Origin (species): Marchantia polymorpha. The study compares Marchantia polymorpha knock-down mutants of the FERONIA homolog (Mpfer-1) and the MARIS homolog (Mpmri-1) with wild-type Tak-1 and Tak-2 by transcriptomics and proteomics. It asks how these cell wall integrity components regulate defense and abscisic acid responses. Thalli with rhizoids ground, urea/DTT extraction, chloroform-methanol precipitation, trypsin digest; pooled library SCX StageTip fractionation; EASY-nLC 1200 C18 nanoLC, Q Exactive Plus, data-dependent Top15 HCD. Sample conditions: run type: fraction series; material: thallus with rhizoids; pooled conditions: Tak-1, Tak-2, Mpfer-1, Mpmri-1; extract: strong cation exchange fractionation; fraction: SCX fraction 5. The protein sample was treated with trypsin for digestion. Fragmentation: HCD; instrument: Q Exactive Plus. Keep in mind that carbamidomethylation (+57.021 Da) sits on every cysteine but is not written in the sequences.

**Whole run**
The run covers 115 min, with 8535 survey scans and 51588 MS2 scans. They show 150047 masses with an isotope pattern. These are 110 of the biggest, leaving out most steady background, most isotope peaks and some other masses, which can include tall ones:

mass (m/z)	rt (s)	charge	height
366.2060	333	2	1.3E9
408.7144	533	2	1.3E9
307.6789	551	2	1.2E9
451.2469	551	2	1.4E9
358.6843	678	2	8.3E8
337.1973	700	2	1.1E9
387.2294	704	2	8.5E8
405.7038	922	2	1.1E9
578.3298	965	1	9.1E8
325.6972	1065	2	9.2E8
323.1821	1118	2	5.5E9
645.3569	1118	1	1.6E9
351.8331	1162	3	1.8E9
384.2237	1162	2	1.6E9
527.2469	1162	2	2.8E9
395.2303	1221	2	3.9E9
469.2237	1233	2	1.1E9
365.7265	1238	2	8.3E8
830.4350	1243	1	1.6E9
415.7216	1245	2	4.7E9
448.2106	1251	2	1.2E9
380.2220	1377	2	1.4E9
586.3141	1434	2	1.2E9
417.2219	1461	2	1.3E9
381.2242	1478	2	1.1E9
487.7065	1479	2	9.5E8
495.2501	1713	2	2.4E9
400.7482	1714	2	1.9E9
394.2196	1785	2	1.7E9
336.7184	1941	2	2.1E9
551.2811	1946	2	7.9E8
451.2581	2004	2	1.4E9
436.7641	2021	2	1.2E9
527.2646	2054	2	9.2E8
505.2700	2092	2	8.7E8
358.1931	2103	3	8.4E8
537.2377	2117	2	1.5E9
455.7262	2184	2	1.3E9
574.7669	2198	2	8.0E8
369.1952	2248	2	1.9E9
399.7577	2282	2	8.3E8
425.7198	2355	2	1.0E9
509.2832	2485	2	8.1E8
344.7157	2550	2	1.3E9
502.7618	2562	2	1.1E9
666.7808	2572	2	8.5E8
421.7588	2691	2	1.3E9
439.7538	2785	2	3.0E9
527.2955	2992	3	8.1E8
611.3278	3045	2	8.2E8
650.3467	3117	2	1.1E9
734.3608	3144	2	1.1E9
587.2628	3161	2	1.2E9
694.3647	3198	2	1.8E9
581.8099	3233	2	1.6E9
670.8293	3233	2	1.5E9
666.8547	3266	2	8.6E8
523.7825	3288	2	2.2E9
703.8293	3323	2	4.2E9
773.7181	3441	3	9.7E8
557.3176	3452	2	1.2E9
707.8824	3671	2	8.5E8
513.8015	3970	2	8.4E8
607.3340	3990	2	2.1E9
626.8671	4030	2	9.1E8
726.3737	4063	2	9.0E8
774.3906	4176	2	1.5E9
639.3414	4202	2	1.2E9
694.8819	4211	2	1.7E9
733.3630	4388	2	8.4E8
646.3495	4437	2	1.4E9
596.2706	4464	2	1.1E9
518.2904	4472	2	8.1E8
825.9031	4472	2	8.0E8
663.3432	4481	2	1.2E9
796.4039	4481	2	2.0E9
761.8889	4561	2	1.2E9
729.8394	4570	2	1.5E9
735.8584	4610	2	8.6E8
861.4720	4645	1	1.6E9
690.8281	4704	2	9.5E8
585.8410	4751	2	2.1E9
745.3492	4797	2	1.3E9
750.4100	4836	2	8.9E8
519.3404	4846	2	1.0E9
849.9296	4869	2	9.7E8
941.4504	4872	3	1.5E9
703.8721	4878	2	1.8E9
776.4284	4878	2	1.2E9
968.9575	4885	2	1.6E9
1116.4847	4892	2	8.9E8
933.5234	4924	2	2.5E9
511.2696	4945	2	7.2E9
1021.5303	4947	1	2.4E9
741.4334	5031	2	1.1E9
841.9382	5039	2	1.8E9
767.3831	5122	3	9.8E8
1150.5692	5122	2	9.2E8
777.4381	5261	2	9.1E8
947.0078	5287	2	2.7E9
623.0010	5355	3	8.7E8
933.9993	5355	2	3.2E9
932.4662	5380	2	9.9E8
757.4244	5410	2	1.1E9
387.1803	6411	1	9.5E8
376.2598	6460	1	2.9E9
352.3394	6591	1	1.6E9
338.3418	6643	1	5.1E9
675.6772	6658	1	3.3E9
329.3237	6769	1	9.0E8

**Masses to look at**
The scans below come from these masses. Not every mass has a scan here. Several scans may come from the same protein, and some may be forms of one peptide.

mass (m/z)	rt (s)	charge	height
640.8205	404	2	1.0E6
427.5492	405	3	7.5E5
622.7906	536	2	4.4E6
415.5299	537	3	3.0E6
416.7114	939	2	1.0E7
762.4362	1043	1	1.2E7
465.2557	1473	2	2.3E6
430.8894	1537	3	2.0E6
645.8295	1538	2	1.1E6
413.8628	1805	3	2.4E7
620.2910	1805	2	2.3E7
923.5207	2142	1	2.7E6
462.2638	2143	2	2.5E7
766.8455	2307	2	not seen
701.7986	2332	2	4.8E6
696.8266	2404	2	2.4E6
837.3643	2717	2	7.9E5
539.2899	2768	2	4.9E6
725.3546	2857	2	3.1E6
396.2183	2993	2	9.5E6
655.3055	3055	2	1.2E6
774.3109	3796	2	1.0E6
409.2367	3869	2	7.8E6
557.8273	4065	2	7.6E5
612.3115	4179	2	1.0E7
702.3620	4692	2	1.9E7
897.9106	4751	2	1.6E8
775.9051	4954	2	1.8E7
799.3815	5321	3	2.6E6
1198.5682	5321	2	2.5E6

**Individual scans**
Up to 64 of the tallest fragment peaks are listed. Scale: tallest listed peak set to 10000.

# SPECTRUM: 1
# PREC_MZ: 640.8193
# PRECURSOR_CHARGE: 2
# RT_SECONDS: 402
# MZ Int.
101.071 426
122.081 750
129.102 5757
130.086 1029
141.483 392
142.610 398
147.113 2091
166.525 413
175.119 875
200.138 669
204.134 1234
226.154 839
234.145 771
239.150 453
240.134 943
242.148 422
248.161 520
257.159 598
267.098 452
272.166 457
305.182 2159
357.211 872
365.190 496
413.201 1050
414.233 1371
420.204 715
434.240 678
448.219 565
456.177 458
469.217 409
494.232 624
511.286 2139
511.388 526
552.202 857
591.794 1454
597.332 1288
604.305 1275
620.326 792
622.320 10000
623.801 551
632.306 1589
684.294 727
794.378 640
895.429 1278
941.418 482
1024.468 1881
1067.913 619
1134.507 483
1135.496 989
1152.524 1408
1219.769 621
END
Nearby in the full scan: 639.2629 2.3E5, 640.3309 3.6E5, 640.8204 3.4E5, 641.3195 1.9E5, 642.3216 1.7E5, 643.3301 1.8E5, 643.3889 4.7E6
Peak labels:
mz,ion
101.071,immonium Q
129.102,y(1)-H2O
130.086,y(1)-NH3
147.113,y(1)
204.134,y(2)
239.150,b(2)-H2O
240.134,b(2)-NH3
257.159,b(2)
305.182,y(3)
420.204,y(4)
448.219,y(9)^2+
620.326,y(6)
632.306,precursor-NH3^2+
794.378,y(8)
895.429,y(9)
1024.468,y(10)
1134.507,b(11)
1135.496,y(11)-NH3
1152.524,y(11)
What it could be:
- KQETSSSIDTGK 0.99

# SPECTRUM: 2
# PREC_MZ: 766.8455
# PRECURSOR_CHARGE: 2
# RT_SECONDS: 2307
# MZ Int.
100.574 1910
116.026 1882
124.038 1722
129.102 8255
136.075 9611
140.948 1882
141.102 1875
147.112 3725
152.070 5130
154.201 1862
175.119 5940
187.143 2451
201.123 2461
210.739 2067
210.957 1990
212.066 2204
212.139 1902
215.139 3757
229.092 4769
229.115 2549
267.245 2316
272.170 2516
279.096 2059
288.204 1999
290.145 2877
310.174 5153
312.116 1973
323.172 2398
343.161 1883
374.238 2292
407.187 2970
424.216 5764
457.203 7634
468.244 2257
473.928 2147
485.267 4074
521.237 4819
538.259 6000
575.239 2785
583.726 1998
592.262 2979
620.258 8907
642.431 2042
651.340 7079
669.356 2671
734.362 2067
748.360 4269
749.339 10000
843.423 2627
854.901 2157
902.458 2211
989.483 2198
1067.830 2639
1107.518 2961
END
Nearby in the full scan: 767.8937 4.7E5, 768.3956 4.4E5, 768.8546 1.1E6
Peak labels: no assignments
What it could be: none found

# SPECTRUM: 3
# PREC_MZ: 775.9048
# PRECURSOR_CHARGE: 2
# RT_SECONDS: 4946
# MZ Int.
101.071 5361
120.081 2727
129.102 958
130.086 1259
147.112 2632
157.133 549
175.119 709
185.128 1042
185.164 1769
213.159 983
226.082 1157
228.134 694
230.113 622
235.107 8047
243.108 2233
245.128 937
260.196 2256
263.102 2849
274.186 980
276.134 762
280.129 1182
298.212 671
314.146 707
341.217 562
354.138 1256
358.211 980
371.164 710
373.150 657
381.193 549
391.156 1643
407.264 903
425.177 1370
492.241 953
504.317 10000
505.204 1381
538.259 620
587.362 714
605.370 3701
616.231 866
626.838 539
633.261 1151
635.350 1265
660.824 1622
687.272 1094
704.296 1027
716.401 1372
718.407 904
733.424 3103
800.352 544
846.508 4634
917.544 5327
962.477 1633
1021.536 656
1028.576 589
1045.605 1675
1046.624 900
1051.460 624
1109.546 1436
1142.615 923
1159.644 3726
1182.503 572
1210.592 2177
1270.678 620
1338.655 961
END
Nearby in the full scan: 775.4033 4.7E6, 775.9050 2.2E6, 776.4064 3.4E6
Peak labels:
mz,ion
101.071,immonium Q
120.081,immonium F
175.119,y(1)
185.164,a(2)
213.159,b(2)
341.217,b(3)
492.241,y(4)
660.824,y(11)-H2O^2+
718.407,y(6)
962.477,y(8)
1109.546,y(9)
1142.615,b(10)-H2O
1210.592,y(10)
1338.655,y(11)
What it could be:
- IVQTFDELLTSER 0.95
Apparently also in the isolation window: DFQNQALQTPFLK (2+), giving y(1) 147.112, y(2) 260.196, b(2) 263.102, y(3) 407.264, y(4) 504.317, b(4) 505.204, b(5) 633.261, b(6) 704.296, y(6) 733.424, y(7) 846.508, y(8) 917.544, y(9) 1045.605, y(10) 1159.644

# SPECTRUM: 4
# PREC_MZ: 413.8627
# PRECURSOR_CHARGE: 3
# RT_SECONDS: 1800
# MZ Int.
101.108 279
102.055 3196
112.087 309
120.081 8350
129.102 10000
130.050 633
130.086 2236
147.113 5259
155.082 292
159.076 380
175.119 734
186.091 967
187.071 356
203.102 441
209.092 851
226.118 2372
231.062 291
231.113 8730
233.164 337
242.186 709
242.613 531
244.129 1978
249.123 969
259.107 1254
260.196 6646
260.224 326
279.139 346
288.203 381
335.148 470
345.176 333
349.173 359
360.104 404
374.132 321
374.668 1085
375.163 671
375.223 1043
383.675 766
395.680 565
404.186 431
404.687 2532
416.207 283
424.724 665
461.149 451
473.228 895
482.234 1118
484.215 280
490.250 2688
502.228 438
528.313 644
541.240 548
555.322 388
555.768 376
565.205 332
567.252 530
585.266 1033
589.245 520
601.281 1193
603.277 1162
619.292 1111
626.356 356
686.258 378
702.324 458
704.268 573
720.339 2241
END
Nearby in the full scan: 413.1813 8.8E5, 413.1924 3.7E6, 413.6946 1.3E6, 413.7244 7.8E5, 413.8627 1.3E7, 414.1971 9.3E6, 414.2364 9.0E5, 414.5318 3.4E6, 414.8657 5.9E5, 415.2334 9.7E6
Peak labels:
mz,ion
101.108,immonium K
102.055,a(1)
120.081,immonium F
129.102,y(1)-H2O
130.086,y(1)-NH3
147.113,y(1)
231.062,internal-DD
242.186,y(2)-H2O
244.129,internal-DK
249.123,a(2)
259.107,b(2)-H2O
260.196,y(2)
345.176,internal-DKT
360.104,internal-EDD
374.132,b(3)-H2O
375.223,y(3)
416.207,y(7)-NH3^2+
424.724,y(7)^2+
461.149,internal-TEDD
473.228,y(4)-NH3
482.234,y(8)^2+
490.250,y(4)
502.228,b(4)-H2O
555.768,y(9)^2+
601.281,y(5)-H2O
603.277,b(5)-H2O
619.292,y(5)
702.324,y(6)-H2O
720.339,y(6)
What it could be:
- EFDKTEDDLK 0.99

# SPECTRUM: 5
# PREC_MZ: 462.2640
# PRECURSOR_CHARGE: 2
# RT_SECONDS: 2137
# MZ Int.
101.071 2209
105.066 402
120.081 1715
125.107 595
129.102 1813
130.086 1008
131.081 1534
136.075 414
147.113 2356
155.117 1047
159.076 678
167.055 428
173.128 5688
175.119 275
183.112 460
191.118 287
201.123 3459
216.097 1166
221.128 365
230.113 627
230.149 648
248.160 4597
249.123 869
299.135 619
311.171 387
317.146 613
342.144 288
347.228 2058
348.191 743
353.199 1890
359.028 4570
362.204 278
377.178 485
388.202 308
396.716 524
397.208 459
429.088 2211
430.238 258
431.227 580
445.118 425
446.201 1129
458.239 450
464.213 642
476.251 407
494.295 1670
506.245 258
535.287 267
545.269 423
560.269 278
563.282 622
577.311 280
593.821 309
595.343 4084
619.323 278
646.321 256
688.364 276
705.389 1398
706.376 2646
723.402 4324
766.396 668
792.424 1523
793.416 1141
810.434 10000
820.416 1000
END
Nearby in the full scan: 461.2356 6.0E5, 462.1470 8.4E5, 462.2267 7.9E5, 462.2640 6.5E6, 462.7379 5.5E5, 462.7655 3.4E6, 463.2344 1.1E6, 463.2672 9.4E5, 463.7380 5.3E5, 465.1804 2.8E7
Peak labels:
mz,ion
101.071,immonium Q
120.081,immonium F
129.102,y(1)-H2O
130.086,y(1)-NH3
147.113,y(1)
173.128,a(2)
183.112,b(2)-H2O
201.123,b(2)
216.097,internal-SQ
221.128,internal-TF-CO
230.113,internal-QT
230.149,y(2)-H2O
248.160,y(2)
249.123,internal-TF
299.135,internal-SQT-H2O
311.171,b(3)-H2O
317.146,internal-SQT
347.228,y(3)
348.191,internal-TFV
353.199,y(6)-H2O^2+
362.204,y(6)^2+
377.178,internal-QTF
396.716,y(7)-H2O^2+
397.208,y(7)-NH3^2+
464.213,internal-SQTF
476.251,internal-QTFV
494.295,y(4)
560.269,b(5)-NH3
595.343,y(5)
705.389,y(6)-H2O
706.376,y(6)-NH3
723.402,y(6)
792.424,y(7)-H2O
810.434,y(7)
What it could be:
- LSQTFVTK 0.99

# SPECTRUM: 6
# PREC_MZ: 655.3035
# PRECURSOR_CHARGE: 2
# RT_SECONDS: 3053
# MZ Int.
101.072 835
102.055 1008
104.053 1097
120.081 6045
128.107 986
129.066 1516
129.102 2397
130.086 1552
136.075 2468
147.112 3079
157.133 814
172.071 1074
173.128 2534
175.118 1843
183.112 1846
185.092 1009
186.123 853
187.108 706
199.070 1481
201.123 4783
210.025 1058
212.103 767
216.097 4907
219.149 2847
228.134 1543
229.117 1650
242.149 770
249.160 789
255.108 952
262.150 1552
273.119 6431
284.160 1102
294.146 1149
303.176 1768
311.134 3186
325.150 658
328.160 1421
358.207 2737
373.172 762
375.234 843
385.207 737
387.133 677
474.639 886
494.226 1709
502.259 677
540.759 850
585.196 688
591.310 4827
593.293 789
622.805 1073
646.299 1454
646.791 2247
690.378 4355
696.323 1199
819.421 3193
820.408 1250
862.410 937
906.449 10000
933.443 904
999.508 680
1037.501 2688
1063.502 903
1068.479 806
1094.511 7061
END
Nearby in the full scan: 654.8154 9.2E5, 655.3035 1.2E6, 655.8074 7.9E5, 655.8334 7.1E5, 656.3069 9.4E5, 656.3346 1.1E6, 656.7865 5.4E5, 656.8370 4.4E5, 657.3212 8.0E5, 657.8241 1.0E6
Peak labels:
mz,ion
102.055,immonium E
104.053,immonium M
172.071,internal-NG
173.128,internal-LS-CO
175.118,y(1)
183.112,internal-LS-H2O
187.108,internal-VS
199.070,b(2)-NH3
201.123,internal-LS
216.097,b(2)
229.117,internal-EV
255.108,b(3)-H2O
262.150,y(2)
273.119,b(3)
358.207,y(3)-NH3
375.234,y(3)
387.133,b(4)-NH3
591.310,y(5)
646.299,precursor-H2O^2+
646.791,precursor-NH3^2+
690.378,y(6)
819.421,y(7)
906.449,y(8)
1094.511,y(10)
What it could be:
- TNGMSEVSELSR 0.99

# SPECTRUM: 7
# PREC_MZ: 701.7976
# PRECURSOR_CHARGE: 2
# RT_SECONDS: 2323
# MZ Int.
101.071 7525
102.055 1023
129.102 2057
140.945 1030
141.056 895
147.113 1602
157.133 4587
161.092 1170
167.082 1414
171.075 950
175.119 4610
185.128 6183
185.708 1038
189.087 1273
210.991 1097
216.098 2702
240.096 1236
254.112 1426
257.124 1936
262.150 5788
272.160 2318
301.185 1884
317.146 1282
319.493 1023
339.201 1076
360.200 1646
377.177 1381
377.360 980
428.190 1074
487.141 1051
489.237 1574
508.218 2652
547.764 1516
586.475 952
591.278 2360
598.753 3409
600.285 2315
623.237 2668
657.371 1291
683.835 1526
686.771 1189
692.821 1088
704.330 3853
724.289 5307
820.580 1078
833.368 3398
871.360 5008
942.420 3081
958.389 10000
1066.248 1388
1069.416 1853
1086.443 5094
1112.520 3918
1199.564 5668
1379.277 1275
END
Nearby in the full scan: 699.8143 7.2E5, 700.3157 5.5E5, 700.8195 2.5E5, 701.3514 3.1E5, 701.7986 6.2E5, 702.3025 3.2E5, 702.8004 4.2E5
Peak labels:
mz,ion
101.071,immonium Q
161.092,a(2)
171.075,b(2)-H2O
175.119,y(1)
189.087,b(2)
262.150,y(2)
317.146,b(3)
377.177,y(3)
508.218,y(4)
598.753,y(10)-H2O^2+
623.237,y(5)
724.289,y(6)
871.360,y(7)
958.389,y(8)
1069.416,y(9)-NH3
1086.443,y(9)
What it could be:
- TSQQSFTDMDSR 0.99

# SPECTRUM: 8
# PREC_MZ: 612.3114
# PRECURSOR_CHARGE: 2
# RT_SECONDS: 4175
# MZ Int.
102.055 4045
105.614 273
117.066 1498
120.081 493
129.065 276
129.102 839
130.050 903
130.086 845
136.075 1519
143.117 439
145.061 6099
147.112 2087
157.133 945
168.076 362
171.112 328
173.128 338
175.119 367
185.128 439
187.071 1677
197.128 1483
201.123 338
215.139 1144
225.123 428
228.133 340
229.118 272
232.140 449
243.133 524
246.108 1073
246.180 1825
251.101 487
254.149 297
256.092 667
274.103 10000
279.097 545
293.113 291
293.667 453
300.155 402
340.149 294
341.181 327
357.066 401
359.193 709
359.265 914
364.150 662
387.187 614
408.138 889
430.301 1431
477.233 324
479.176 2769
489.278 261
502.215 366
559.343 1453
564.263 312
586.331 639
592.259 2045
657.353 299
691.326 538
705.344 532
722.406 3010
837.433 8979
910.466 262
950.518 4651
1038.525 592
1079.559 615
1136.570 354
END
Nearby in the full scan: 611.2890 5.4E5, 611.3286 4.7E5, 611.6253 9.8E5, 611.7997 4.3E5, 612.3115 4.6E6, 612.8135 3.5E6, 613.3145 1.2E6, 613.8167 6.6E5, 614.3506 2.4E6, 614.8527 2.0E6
Peak labels:
mz,ion
102.055,immonium E
117.066,a(2)
129.102,y(1)-H2O
130.086,y(1)-NH3
136.075,immonium Y
145.061,b(2)
147.112,y(1)
157.133,internal-AI-CO
185.128,internal-AI
187.071,internal-GE
201.123,internal-ID-CO
215.139,internal-EI-CO
225.123,internal-EI-H2O
229.118,internal-ID
243.133,internal-EI
246.108,a(3)
246.180,y(2)
251.101,internal-DY-CO
256.092,b(3)-H2O
274.103,b(3)
279.097,internal-DY
293.113,internal-YE
300.155,internal-GEI
359.193,a(4)
359.265,y(3)
364.150,internal-YEA
387.187,b(4)
408.138,internal-DYE
430.301,y(4)
477.233,internal-YEAI
479.176,internal-DYEA
502.215,b(5)
559.343,y(5)
722.406,y(6)
837.433,y(7)
950.518,y(8)
1079.559,y(9)
1136.570,y(10)
What it could be:
- SGEIDYEAIVK 0.99

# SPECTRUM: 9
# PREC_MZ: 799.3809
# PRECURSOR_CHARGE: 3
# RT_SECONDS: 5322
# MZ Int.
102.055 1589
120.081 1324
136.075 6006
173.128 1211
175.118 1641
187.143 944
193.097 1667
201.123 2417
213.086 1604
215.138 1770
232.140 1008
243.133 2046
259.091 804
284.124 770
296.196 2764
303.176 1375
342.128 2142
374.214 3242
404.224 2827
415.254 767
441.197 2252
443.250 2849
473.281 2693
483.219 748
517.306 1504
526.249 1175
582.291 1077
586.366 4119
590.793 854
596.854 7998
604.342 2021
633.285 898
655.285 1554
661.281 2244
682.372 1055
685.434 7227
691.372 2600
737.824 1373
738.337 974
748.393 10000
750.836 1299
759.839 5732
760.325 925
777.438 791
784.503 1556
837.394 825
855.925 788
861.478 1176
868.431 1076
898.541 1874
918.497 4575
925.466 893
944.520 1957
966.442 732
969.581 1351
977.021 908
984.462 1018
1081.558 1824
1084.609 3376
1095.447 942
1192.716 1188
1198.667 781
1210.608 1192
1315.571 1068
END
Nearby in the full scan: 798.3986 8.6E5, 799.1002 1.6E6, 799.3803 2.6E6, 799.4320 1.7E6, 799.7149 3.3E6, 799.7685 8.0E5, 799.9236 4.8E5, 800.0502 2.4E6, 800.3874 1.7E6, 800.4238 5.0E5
Peak labels:
mz,ion
102.055,immonium E
136.075,immonium Y
175.118,y(1)
193.097,a(2)
284.124,internal-PDA
342.128,internal-PDE
404.224,y(4)
441.197,internal-PDEV
517.306,y(5)
526.249,internal-PDALE
604.342,y(6)
633.285,a(6)
661.281,b(6)
691.372,y(7)
748.393,y(8)
861.478,y(9)
868.431,y(17)^2+
918.497,y(10)
1081.558,y(11)
1210.608,y(12)
1315.571,b(12)
What it could be:
- GYPDEVPDALEEYGLGSSLGTAR 0.98

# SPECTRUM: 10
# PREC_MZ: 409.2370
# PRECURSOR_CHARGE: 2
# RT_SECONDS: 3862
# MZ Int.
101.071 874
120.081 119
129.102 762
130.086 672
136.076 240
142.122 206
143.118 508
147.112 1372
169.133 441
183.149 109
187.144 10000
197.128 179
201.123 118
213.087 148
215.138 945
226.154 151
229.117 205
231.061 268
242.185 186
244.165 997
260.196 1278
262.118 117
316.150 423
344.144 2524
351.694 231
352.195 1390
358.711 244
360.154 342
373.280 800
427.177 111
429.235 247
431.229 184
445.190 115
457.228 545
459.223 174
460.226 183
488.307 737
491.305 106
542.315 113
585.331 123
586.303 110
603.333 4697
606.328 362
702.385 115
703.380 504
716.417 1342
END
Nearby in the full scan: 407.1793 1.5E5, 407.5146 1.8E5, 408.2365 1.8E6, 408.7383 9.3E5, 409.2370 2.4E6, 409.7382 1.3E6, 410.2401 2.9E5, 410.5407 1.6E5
Peak labels:
mz,ion
129.102,y(1)-H2O
130.086,y(1)-NH3
147.112,y(1)
187.144,a(2)
197.128,b(2)-H2O
201.123,internal-LD-CO
215.138,b(2)
229.117,internal-LD
231.061,internal-DD
242.185,y(2)-H2O
260.196,y(2)
344.144,internal-LDD
358.711,y(6)^2+
373.280,y(3)
427.177,b(4)-H2O
445.190,b(4)
457.228,internal-LDDL
488.307,y(4)
586.303,y(5)-NH3
603.333,y(5)
716.417,y(6)
What it could be:
- TLDDLIK 0.45
- TLDDIIK 0.45
- TLDDLLK 0.10
The sequence fits with Ile and with Leu.

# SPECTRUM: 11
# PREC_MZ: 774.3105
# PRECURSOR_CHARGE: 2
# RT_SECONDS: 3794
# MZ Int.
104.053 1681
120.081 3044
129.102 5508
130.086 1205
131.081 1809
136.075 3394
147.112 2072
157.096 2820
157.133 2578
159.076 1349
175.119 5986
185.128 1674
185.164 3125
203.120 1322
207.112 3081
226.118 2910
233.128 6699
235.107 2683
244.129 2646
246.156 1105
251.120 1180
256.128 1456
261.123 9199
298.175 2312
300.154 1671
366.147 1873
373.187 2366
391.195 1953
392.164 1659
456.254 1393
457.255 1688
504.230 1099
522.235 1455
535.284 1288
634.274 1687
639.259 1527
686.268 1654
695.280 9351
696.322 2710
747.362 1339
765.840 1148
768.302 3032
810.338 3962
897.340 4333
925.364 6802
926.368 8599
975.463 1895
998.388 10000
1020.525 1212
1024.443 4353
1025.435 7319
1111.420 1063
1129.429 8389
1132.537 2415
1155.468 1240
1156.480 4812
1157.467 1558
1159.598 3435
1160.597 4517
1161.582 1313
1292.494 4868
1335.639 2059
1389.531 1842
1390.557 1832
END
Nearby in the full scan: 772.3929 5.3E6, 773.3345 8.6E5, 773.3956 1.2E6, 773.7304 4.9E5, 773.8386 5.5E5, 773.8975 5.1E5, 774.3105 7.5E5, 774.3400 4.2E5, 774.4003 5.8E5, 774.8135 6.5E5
Peak labels:
mz,ion
104.053,immonium M
131.081,a(2)
136.075,immonium Y
159.076,b(2)
175.119,y(1)
256.128,b(3)
392.164,internal-PYM
639.259,y(5)
686.268,y(11)-H2O^2+
695.280,y(11)^2+
768.302,y(6)
897.340,y(7)
998.388,y(8)
1111.420,y(9)-H2O
1129.429,y(9)
1292.494,y(10)
What it could be:
- SAPYMTEESMMDR 0.99

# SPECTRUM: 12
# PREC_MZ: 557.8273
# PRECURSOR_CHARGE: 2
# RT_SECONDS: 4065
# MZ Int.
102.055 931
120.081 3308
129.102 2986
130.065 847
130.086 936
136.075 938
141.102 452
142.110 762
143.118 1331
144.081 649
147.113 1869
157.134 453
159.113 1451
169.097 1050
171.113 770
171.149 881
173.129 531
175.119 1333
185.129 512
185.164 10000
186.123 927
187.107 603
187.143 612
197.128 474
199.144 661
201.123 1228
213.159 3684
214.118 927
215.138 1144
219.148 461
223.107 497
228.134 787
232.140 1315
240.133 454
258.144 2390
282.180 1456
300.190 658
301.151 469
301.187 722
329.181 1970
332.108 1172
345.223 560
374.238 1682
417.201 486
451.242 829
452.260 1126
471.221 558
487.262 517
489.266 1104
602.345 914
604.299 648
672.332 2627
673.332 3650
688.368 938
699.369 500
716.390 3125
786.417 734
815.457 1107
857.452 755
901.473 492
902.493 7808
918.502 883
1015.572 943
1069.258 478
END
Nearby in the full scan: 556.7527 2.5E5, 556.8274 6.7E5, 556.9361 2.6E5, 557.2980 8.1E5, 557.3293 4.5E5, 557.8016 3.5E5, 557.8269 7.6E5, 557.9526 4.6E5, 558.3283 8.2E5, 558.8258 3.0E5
Peak labels:
mz,ion
129.102,y(1)-H2O
130.086,y(1)-NH3
143.118,internal-AV-CO
147.113,y(1)
159.113,internal-SV-CO
169.097,internal-SV-H2O
171.113,internal-AV
173.129,internal-LS-CO
185.164,a(2)
186.123,internal-VN-CO
187.107,internal-SV
201.123,internal-LS
213.159,b(2)
214.118,internal-VN
228.134,internal-NL
282.180,b(3)-H2O
300.190,b(3)
301.151,internal-SVN
374.238,y(4)
489.266,y(5)
602.345,y(6)
699.369,y(7)-NH3
716.390,y(7)
815.457,y(8)
902.493,y(9)
1015.572,y(10)
What it could be:
- VLSVNLDGAVK 0.99

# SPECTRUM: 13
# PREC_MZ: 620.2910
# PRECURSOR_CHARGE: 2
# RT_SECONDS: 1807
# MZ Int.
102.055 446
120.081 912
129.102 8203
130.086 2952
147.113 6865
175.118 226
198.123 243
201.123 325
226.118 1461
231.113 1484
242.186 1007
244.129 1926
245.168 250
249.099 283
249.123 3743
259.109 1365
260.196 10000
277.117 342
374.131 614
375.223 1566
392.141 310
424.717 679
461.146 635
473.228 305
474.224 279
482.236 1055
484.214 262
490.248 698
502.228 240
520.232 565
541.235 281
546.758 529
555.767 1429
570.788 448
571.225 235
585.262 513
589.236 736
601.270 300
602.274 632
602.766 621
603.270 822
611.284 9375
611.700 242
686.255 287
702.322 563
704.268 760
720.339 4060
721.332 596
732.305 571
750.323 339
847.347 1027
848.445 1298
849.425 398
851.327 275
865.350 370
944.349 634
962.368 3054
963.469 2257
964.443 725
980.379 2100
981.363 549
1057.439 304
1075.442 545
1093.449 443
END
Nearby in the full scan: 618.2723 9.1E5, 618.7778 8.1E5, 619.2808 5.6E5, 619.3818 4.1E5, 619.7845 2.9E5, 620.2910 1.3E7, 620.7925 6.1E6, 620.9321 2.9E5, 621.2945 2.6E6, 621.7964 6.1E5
Same neutral mass as scan 4, at another charge and at about the same time. The peaks in common include that scan's y(1), y(2), y(3), y(4), y(6), y(7)^2+, y(8)^2+ and y(9)^2+.
Peak labels:
mz,ion
102.055,a(1)
120.081,immonium F
129.102,y(1)-H2O
130.086,y(1)-NH3
147.113,y(1)
242.186,y(2)-H2O
244.129,internal-DK
249.123,a(2)
259.109,b(2)-H2O
260.196,y(2)
277.117,b(2)
374.131,b(3)-H2O
375.223,y(3)
392.141,b(3)
424.717,y(7)^2+
461.146,internal-TEDD
473.228,y(4)-NH3
482.236,y(8)^2+
490.248,y(4)
502.228,b(4)-H2O
520.232,b(4)
546.758,y(9)-H2O^2+
555.767,y(9)^2+
601.270,y(5)-H2O
602.274,y(5)-NH3
603.270,b(5)-H2O
611.284,precursor-H2O^2+
702.322,y(6)-H2O
720.339,y(6)
732.305,b(6)-H2O
750.323,b(6)
847.347,b(7)-H2O
848.445,y(7)
865.350,b(7)
962.368,b(8)-H2O
963.469,y(8)
980.379,b(8)
1075.442,b(9)-H2O
1093.449,b(9)
What it could be:
- EFDKTEDDLK 0.99

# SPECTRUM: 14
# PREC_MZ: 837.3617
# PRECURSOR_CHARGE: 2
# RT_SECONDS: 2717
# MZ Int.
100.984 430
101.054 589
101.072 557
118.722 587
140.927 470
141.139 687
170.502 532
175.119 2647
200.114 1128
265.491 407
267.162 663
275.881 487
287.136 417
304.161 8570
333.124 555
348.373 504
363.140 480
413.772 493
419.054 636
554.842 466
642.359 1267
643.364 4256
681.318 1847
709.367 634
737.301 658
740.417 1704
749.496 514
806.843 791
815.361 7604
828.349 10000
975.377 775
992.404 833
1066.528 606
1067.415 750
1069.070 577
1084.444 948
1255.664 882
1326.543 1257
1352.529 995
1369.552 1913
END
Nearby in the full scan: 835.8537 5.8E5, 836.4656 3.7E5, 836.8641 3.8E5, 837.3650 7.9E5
Peak labels: no assignments
What it could be: no peptide assigned

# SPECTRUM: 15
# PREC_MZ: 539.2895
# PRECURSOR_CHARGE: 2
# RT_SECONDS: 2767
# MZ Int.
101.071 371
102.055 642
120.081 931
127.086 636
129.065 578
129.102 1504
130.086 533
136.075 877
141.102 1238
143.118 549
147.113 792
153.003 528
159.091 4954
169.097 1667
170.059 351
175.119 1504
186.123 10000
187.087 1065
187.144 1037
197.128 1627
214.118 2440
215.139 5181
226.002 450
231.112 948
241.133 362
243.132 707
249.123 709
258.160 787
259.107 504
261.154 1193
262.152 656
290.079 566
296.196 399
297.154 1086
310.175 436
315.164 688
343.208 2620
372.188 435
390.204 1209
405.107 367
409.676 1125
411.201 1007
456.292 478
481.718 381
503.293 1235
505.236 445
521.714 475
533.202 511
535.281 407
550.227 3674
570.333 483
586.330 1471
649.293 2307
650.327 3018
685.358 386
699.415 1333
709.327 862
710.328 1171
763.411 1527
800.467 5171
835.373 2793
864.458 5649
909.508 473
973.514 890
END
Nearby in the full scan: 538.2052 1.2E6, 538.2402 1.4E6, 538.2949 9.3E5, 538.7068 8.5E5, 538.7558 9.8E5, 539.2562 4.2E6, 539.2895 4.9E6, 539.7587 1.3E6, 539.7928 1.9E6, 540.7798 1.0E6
Peak labels:
mz,ion
101.071,immonium Q
175.119,y(1)
186.123,a(2)
214.118,b(2)
262.152,y(2)
297.154,b(3)-H2O
315.164,b(3)
390.204,y(3)
503.293,y(4)
586.330,y(5)-CH4SO
650.327,y(5)
699.415,y(6)-CH4SO
763.411,y(6)
864.458,y(7)
What it could be:
- NVTIM[Oxidation]LQSR 0.99

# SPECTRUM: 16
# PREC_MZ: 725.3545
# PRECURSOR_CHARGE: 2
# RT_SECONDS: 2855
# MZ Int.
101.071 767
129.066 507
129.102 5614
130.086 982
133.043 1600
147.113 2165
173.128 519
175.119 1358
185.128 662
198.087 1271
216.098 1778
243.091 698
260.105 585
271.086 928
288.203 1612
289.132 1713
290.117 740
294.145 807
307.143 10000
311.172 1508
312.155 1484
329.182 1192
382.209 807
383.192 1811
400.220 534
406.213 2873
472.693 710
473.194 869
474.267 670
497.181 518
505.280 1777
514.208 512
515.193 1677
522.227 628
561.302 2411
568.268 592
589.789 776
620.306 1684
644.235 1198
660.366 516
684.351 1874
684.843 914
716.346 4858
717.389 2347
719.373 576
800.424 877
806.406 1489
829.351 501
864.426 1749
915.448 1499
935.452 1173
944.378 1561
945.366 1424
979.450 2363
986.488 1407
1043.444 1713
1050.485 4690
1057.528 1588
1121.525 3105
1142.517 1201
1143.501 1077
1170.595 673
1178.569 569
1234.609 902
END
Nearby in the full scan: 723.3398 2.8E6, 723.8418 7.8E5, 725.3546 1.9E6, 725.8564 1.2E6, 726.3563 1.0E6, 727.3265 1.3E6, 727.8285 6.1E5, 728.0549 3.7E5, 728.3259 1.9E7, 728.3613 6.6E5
Peak labels:
mz,ion
101.071,a(1)
175.119,y(1)
198.087,b(2)-H2O
216.098,b(2)
288.203,y(2)
311.172,b(3)-H2O
312.155,b(3)-NH3
329.182,b(3)
382.209,b(4)-H2O
383.192,b(4)-NH3
400.220,b(4)
474.267,y(4)
561.302,y(5)
568.268,b(6)-H2O
660.366,y(6)
716.346,precursor-H2O^2+
717.389,y(7)
800.424,y(8)-CH4SO
864.426,y(8)
915.448,y(9)-CH4SO
979.450,y(9)
986.488,y(10)-CH4SO
1050.485,y(10)
1057.528,y(11)-CH4SO
1121.525,y(11)
1234.609,y(12)
What it could be:
- QSIAADM[Oxidation]GVSGEIR 0.99

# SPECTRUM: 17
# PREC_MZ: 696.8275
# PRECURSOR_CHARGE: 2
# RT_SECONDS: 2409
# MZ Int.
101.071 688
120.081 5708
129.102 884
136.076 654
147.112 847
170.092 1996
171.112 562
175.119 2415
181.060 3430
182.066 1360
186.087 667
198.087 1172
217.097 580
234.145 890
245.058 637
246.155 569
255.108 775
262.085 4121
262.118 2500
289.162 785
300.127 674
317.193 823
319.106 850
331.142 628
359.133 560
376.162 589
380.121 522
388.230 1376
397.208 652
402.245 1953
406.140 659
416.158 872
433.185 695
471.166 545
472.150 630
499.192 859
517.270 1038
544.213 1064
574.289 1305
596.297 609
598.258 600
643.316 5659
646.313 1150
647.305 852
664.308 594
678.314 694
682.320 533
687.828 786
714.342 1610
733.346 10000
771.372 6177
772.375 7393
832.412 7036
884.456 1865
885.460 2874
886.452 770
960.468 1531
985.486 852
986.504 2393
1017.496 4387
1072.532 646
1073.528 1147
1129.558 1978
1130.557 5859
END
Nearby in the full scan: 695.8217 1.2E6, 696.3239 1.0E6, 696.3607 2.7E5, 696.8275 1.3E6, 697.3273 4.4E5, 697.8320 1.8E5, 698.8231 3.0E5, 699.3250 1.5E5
Peak labels:
mz,ion
101.071,immonium Q
120.081,immonium F
175.119,y(1)
246.155,y(2)
262.118,b(3)
300.127,internal-NGQ
317.193,y(3)
359.133,b(4)-NH3
376.162,b(4)
388.230,y(4)
416.158,b(5)-NH3
433.185,b(5)
517.270,y(5)
544.213,b(6)-NH3
646.313,y(6)
687.828,precursor-H2O^2+
733.346,y(7)
832.412,y(8)
960.468,y(9)
1017.496,y(10)
What it could be:
- GGFNGQVSEEAAAR 0.99

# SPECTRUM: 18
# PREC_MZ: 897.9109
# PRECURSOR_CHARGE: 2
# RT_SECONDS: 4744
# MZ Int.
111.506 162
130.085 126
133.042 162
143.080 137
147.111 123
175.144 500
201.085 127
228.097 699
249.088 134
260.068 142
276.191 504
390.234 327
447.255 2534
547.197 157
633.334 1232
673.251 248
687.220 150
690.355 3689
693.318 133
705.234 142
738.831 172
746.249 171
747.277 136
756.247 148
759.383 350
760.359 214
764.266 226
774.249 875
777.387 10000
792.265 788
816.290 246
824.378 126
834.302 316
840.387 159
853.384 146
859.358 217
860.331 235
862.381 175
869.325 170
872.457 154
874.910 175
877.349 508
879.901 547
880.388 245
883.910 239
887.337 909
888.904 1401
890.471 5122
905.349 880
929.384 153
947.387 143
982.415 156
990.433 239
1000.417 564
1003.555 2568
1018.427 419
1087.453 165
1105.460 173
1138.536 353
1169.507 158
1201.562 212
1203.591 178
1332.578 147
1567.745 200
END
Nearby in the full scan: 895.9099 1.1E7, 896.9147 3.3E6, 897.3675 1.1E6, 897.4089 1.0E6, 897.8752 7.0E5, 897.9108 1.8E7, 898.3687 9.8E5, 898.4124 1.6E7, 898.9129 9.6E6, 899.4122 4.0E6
Peak labels: no assignments
What it could be: not identified

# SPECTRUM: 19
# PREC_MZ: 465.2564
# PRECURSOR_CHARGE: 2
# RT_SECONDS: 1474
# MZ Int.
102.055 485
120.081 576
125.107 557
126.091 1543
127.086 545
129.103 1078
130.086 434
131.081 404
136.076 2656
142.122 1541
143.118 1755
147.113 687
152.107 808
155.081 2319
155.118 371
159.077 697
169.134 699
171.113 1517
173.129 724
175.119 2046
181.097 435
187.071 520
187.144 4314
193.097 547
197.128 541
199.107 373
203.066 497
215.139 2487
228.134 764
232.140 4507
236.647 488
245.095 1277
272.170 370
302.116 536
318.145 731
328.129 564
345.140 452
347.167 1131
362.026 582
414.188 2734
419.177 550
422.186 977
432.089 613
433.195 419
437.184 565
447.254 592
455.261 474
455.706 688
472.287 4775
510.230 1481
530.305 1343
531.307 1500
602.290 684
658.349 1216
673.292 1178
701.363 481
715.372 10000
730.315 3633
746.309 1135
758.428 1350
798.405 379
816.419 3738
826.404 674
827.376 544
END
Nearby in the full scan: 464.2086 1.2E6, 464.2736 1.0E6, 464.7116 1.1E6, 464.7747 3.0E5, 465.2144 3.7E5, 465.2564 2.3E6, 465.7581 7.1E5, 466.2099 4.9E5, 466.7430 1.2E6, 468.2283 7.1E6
Peak labels:
mz,ion
102.055,immonium E
175.119,y(1)
187.144,a(2)
197.128,b(2)-H2O
215.139,b(2)
228.134,y(4)-NH3^2+
236.647,y(4)^2+
345.140,internal-TGGE
455.261,y(4)-NH3
472.287,y(4)
658.349,y(6)
715.372,y(7)
798.405,y(8)-H2O
816.419,y(8)
What it could be:
- LTGGEPTVR 0.99

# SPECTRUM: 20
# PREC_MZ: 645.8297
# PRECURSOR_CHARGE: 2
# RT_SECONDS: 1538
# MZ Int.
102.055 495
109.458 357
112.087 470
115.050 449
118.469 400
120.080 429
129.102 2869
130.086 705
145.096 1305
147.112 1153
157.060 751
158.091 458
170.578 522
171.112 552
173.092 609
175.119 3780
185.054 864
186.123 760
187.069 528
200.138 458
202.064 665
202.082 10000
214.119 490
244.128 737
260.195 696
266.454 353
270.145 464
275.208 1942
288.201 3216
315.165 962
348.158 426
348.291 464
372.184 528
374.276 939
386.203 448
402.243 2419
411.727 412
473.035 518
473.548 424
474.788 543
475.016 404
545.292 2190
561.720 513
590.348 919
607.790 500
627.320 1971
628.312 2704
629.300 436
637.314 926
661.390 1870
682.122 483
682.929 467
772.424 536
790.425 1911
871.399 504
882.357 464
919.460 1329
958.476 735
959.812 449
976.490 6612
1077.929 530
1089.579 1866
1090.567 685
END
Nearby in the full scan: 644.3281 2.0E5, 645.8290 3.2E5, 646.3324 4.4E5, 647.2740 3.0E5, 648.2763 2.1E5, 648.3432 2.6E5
Peak labels:
mz,ion
102.055,immonium E
129.102,y(1)-H2O
130.086,y(1)-NH3
145.096,internal-AT-CO
147.112,y(1)
171.112,internal-LG
173.092,internal-AT
185.054,b(2)-NH3
187.069,internal-GE
202.082,b(2)
275.208,y(2)
315.165,b(3)
372.184,b(4)
374.276,y(3)
545.292,y(10)^2+
590.348,y(5)
637.314,precursor-NH3^2+
661.390,y(6)
772.424,y(7)-H2O
790.425,y(7)
919.460,y(8)
958.476,y(9)-H2O
976.490,y(9)
1089.579,y(10)
What it could be:
- SNLGEEATDVKK 0.99

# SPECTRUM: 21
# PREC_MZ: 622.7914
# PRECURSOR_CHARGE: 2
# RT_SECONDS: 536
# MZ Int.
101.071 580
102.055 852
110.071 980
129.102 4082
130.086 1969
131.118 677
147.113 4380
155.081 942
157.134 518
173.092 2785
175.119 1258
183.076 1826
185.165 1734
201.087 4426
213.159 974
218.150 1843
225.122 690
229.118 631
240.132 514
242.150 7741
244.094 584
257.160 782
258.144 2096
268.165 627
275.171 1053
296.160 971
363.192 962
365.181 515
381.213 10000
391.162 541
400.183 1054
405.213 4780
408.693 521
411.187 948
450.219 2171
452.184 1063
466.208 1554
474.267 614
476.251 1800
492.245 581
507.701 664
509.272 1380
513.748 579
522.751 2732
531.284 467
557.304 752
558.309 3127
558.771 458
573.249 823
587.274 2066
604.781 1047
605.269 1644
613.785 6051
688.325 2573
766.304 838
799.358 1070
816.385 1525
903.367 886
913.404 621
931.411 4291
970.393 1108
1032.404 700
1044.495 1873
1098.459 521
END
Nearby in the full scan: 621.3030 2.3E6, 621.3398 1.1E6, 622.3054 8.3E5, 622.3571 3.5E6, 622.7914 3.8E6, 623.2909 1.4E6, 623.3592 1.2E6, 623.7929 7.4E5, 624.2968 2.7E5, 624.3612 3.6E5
Peak labels:
mz,ion
101.071,immonium Q
102.055,a(1)
110.071,immonium H
129.102,y(1)-H2O
130.086,y(1)-NH3
147.113,y(1)
173.092,a(2)
183.076,b(2)-H2O
201.087,b(2)
229.118,internal-LD
244.094,internal-DQ
258.144,y(2)-H2O
296.160,b(3)-H2O
400.183,y(7)-NH3^2+
408.693,y(7)^2+
411.187,b(4)-H2O
450.219,y(4)
466.208,y(8)^2+
513.748,y(9)-H2O^2+
522.751,y(9)^2+
587.274,y(5)
613.785,precursor-H2O^2+
688.325,y(6)
799.358,y(7)-NH3
816.385,y(7)
913.404,y(8)-H2O
931.411,y(8)
1044.495,y(9)
1098.459,b(10)
What it could be:
- EALDQTHSSEK 0.99

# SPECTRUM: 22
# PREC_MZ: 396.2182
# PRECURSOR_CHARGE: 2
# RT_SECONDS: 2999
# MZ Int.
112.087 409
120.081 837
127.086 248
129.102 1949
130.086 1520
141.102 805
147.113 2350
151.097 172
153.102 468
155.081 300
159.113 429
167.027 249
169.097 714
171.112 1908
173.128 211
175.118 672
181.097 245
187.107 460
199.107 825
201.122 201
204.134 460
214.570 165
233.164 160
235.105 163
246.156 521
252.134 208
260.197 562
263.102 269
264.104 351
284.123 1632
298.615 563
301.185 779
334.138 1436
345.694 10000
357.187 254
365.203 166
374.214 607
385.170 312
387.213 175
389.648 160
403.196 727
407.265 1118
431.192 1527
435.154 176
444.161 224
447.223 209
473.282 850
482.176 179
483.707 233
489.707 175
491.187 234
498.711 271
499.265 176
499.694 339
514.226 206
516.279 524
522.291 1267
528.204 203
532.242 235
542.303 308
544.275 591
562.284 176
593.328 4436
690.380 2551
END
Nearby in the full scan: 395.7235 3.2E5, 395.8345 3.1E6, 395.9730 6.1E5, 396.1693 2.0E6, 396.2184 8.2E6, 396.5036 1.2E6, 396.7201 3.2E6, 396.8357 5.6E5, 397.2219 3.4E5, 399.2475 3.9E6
Peak labels:
mz,ion
120.081,immonium F
129.102,y(1)-H2O
130.086,y(1)-NH3
141.102,internal-PA-CO
147.113,y(1)
169.097,internal-PA
171.112,a(2)
181.097,b(2)-H2O
199.107,b(2)
252.134,b(3)-H2O
260.197,y(2)
263.102,internal-DF
284.123,internal-PAD
334.138,internal-ADF
345.694,y(6)^2+
385.170,b(4)
387.213,precursor-H2O^2+
407.265,y(3)
431.192,internal-PADF
447.223,internal-ADFL
514.226,b(5)-H2O
522.291,y(4)
532.242,b(5)
544.275,internal-PADFL
593.328,y(5)
690.380,y(6)
What it could be:
- TPADFLK 0.99

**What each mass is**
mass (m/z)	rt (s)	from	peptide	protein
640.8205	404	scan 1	KQETSSSIDTGK	BCNT-C domain-containing protein (A0A176WNE8)
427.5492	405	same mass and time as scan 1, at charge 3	KQETSSSIDTGK	BCNT-C domain-containing protein (A0A176WNE8)
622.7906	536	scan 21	EALDQTHSSEK	Btz domain-containing protein (A0A176W332)
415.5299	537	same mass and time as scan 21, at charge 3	EALDQTHSSEK	Btz domain-containing protein (A0A176W332)
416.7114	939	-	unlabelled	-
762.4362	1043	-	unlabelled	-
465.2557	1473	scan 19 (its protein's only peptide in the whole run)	LTGGEPTVR	Molybdenum cofactor biosynthesis protein 1 (A0A176WM64) (rests on one peptide)
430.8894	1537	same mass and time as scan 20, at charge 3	SNLGEEATDVKK	BCNT-C domain-containing protein (A0A176WNE8)
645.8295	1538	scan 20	SNLGEEATDVKK	BCNT-C domain-containing protein (A0A176WNE8)
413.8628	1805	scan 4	EFDKTEDDLK	AAA+ ATPase domain-containing protein (A0A176VLC5)
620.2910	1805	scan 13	EFDKTEDDLK	AAA+ ATPase domain-containing protein (A0A176VLC5)
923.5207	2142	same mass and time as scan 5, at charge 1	LSQTFVTK	26S proteasome non-ATPase regulatory subunit 1 homolog (A0A176VH78)
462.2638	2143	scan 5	LSQTFVTK	26S proteasome non-ATPase regulatory subunit 1 homolog (A0A176VH78)
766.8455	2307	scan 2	unlabelled	-
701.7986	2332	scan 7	TSQQSFTDMDSR	MACPF domain-containing protein (A0AAF6AZR5)
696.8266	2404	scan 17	GGFNGQVSEEAAAR	Uncharacterized protein (A0A176VKS8)
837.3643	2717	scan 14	unlabelled	-
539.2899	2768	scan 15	NVTIM[Oxidation]LQSR	26S proteasome non-ATPase regulatory subunit 1 homolog (A0A176VH78)
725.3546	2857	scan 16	QSIAADM[Oxidation]GVSGEIR	MACPF domain-containing protein (A0AAF6AZR5)
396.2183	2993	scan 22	TPADFLK	Sm domain-containing protein (A0AAF6BEB6)
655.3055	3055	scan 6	TNGMSEVSELSR	Btz domain-containing protein (A0A176W332)
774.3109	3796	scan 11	SAPYMTEESMMDR	Btz domain-containing protein (A0A176W332)
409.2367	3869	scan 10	TLDDLIK (I or L uncertain)	26S proteasome non-ATPase regulatory subunit 1 homolog (A0A176VH78)
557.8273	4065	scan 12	VLSVNLDGAVK	Uncharacterized protein (A0A176VKS8)
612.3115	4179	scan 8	SGEIDYEAIVK	AAA+ ATPase domain-containing protein (A0A176VLC5)
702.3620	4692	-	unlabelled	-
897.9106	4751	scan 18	unlabelled	-
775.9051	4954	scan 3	IVQTFDELLTSER	Uncharacterized protein (A0A176VKS8)
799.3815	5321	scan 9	GYPDEVPDALEEYGLGSSLGTAR	Btz domain-containing protein (A0A176W332)
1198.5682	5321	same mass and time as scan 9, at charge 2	GYPDEVPDALEEYGLGSSLGTAR	Btz domain-containing protein (A0A176W332)

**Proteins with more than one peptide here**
- Scans 1 and 20: 2 peptides of BCNT-C domain-containing protein (AXG93_230s1040, A0A176WNE8). These scans cover residues 6-17 and 142-153 of its 324 residues.
- Scans 3, 12 and 17: 3 peptides of Uncharacterized protein (AXG93_1478s1110, A0A176VKS8). These scans cover residues 95-105, 225-237 and 246-259 of its 399 residues.
- Scans 4, 8 and 13: 2 peptides of AAA+ ATPase domain-containing protein (AXG93_2550s1050, A0A176VLC5). These scans cover residues 93-102 and 377-387 of its 447 residues.
- Scans 5, 10 and 15: 3 peptides of 26S proteasome non-ATPase regulatory subunit 1 homolog (AXG93_2458s1040, A0A176VH78). These scans cover residues 235-242, 284-290 and 850-858 of its 1105 residues.
- Scans 6, 9, 11 and 21: 4 peptides of Btz domain-containing protein (AXG93_3911s1320, A0A176W332). These scans cover residues 89-101, 315-337, 368-379 and 535-545 of its 710 residues.
- Scans 7 and 16: 2 peptides of MACPF domain-containing protein (Mp_3g11590, A0AAF6AZR5). These scans cover residues 127-138 and 148-161 of its 536 residues.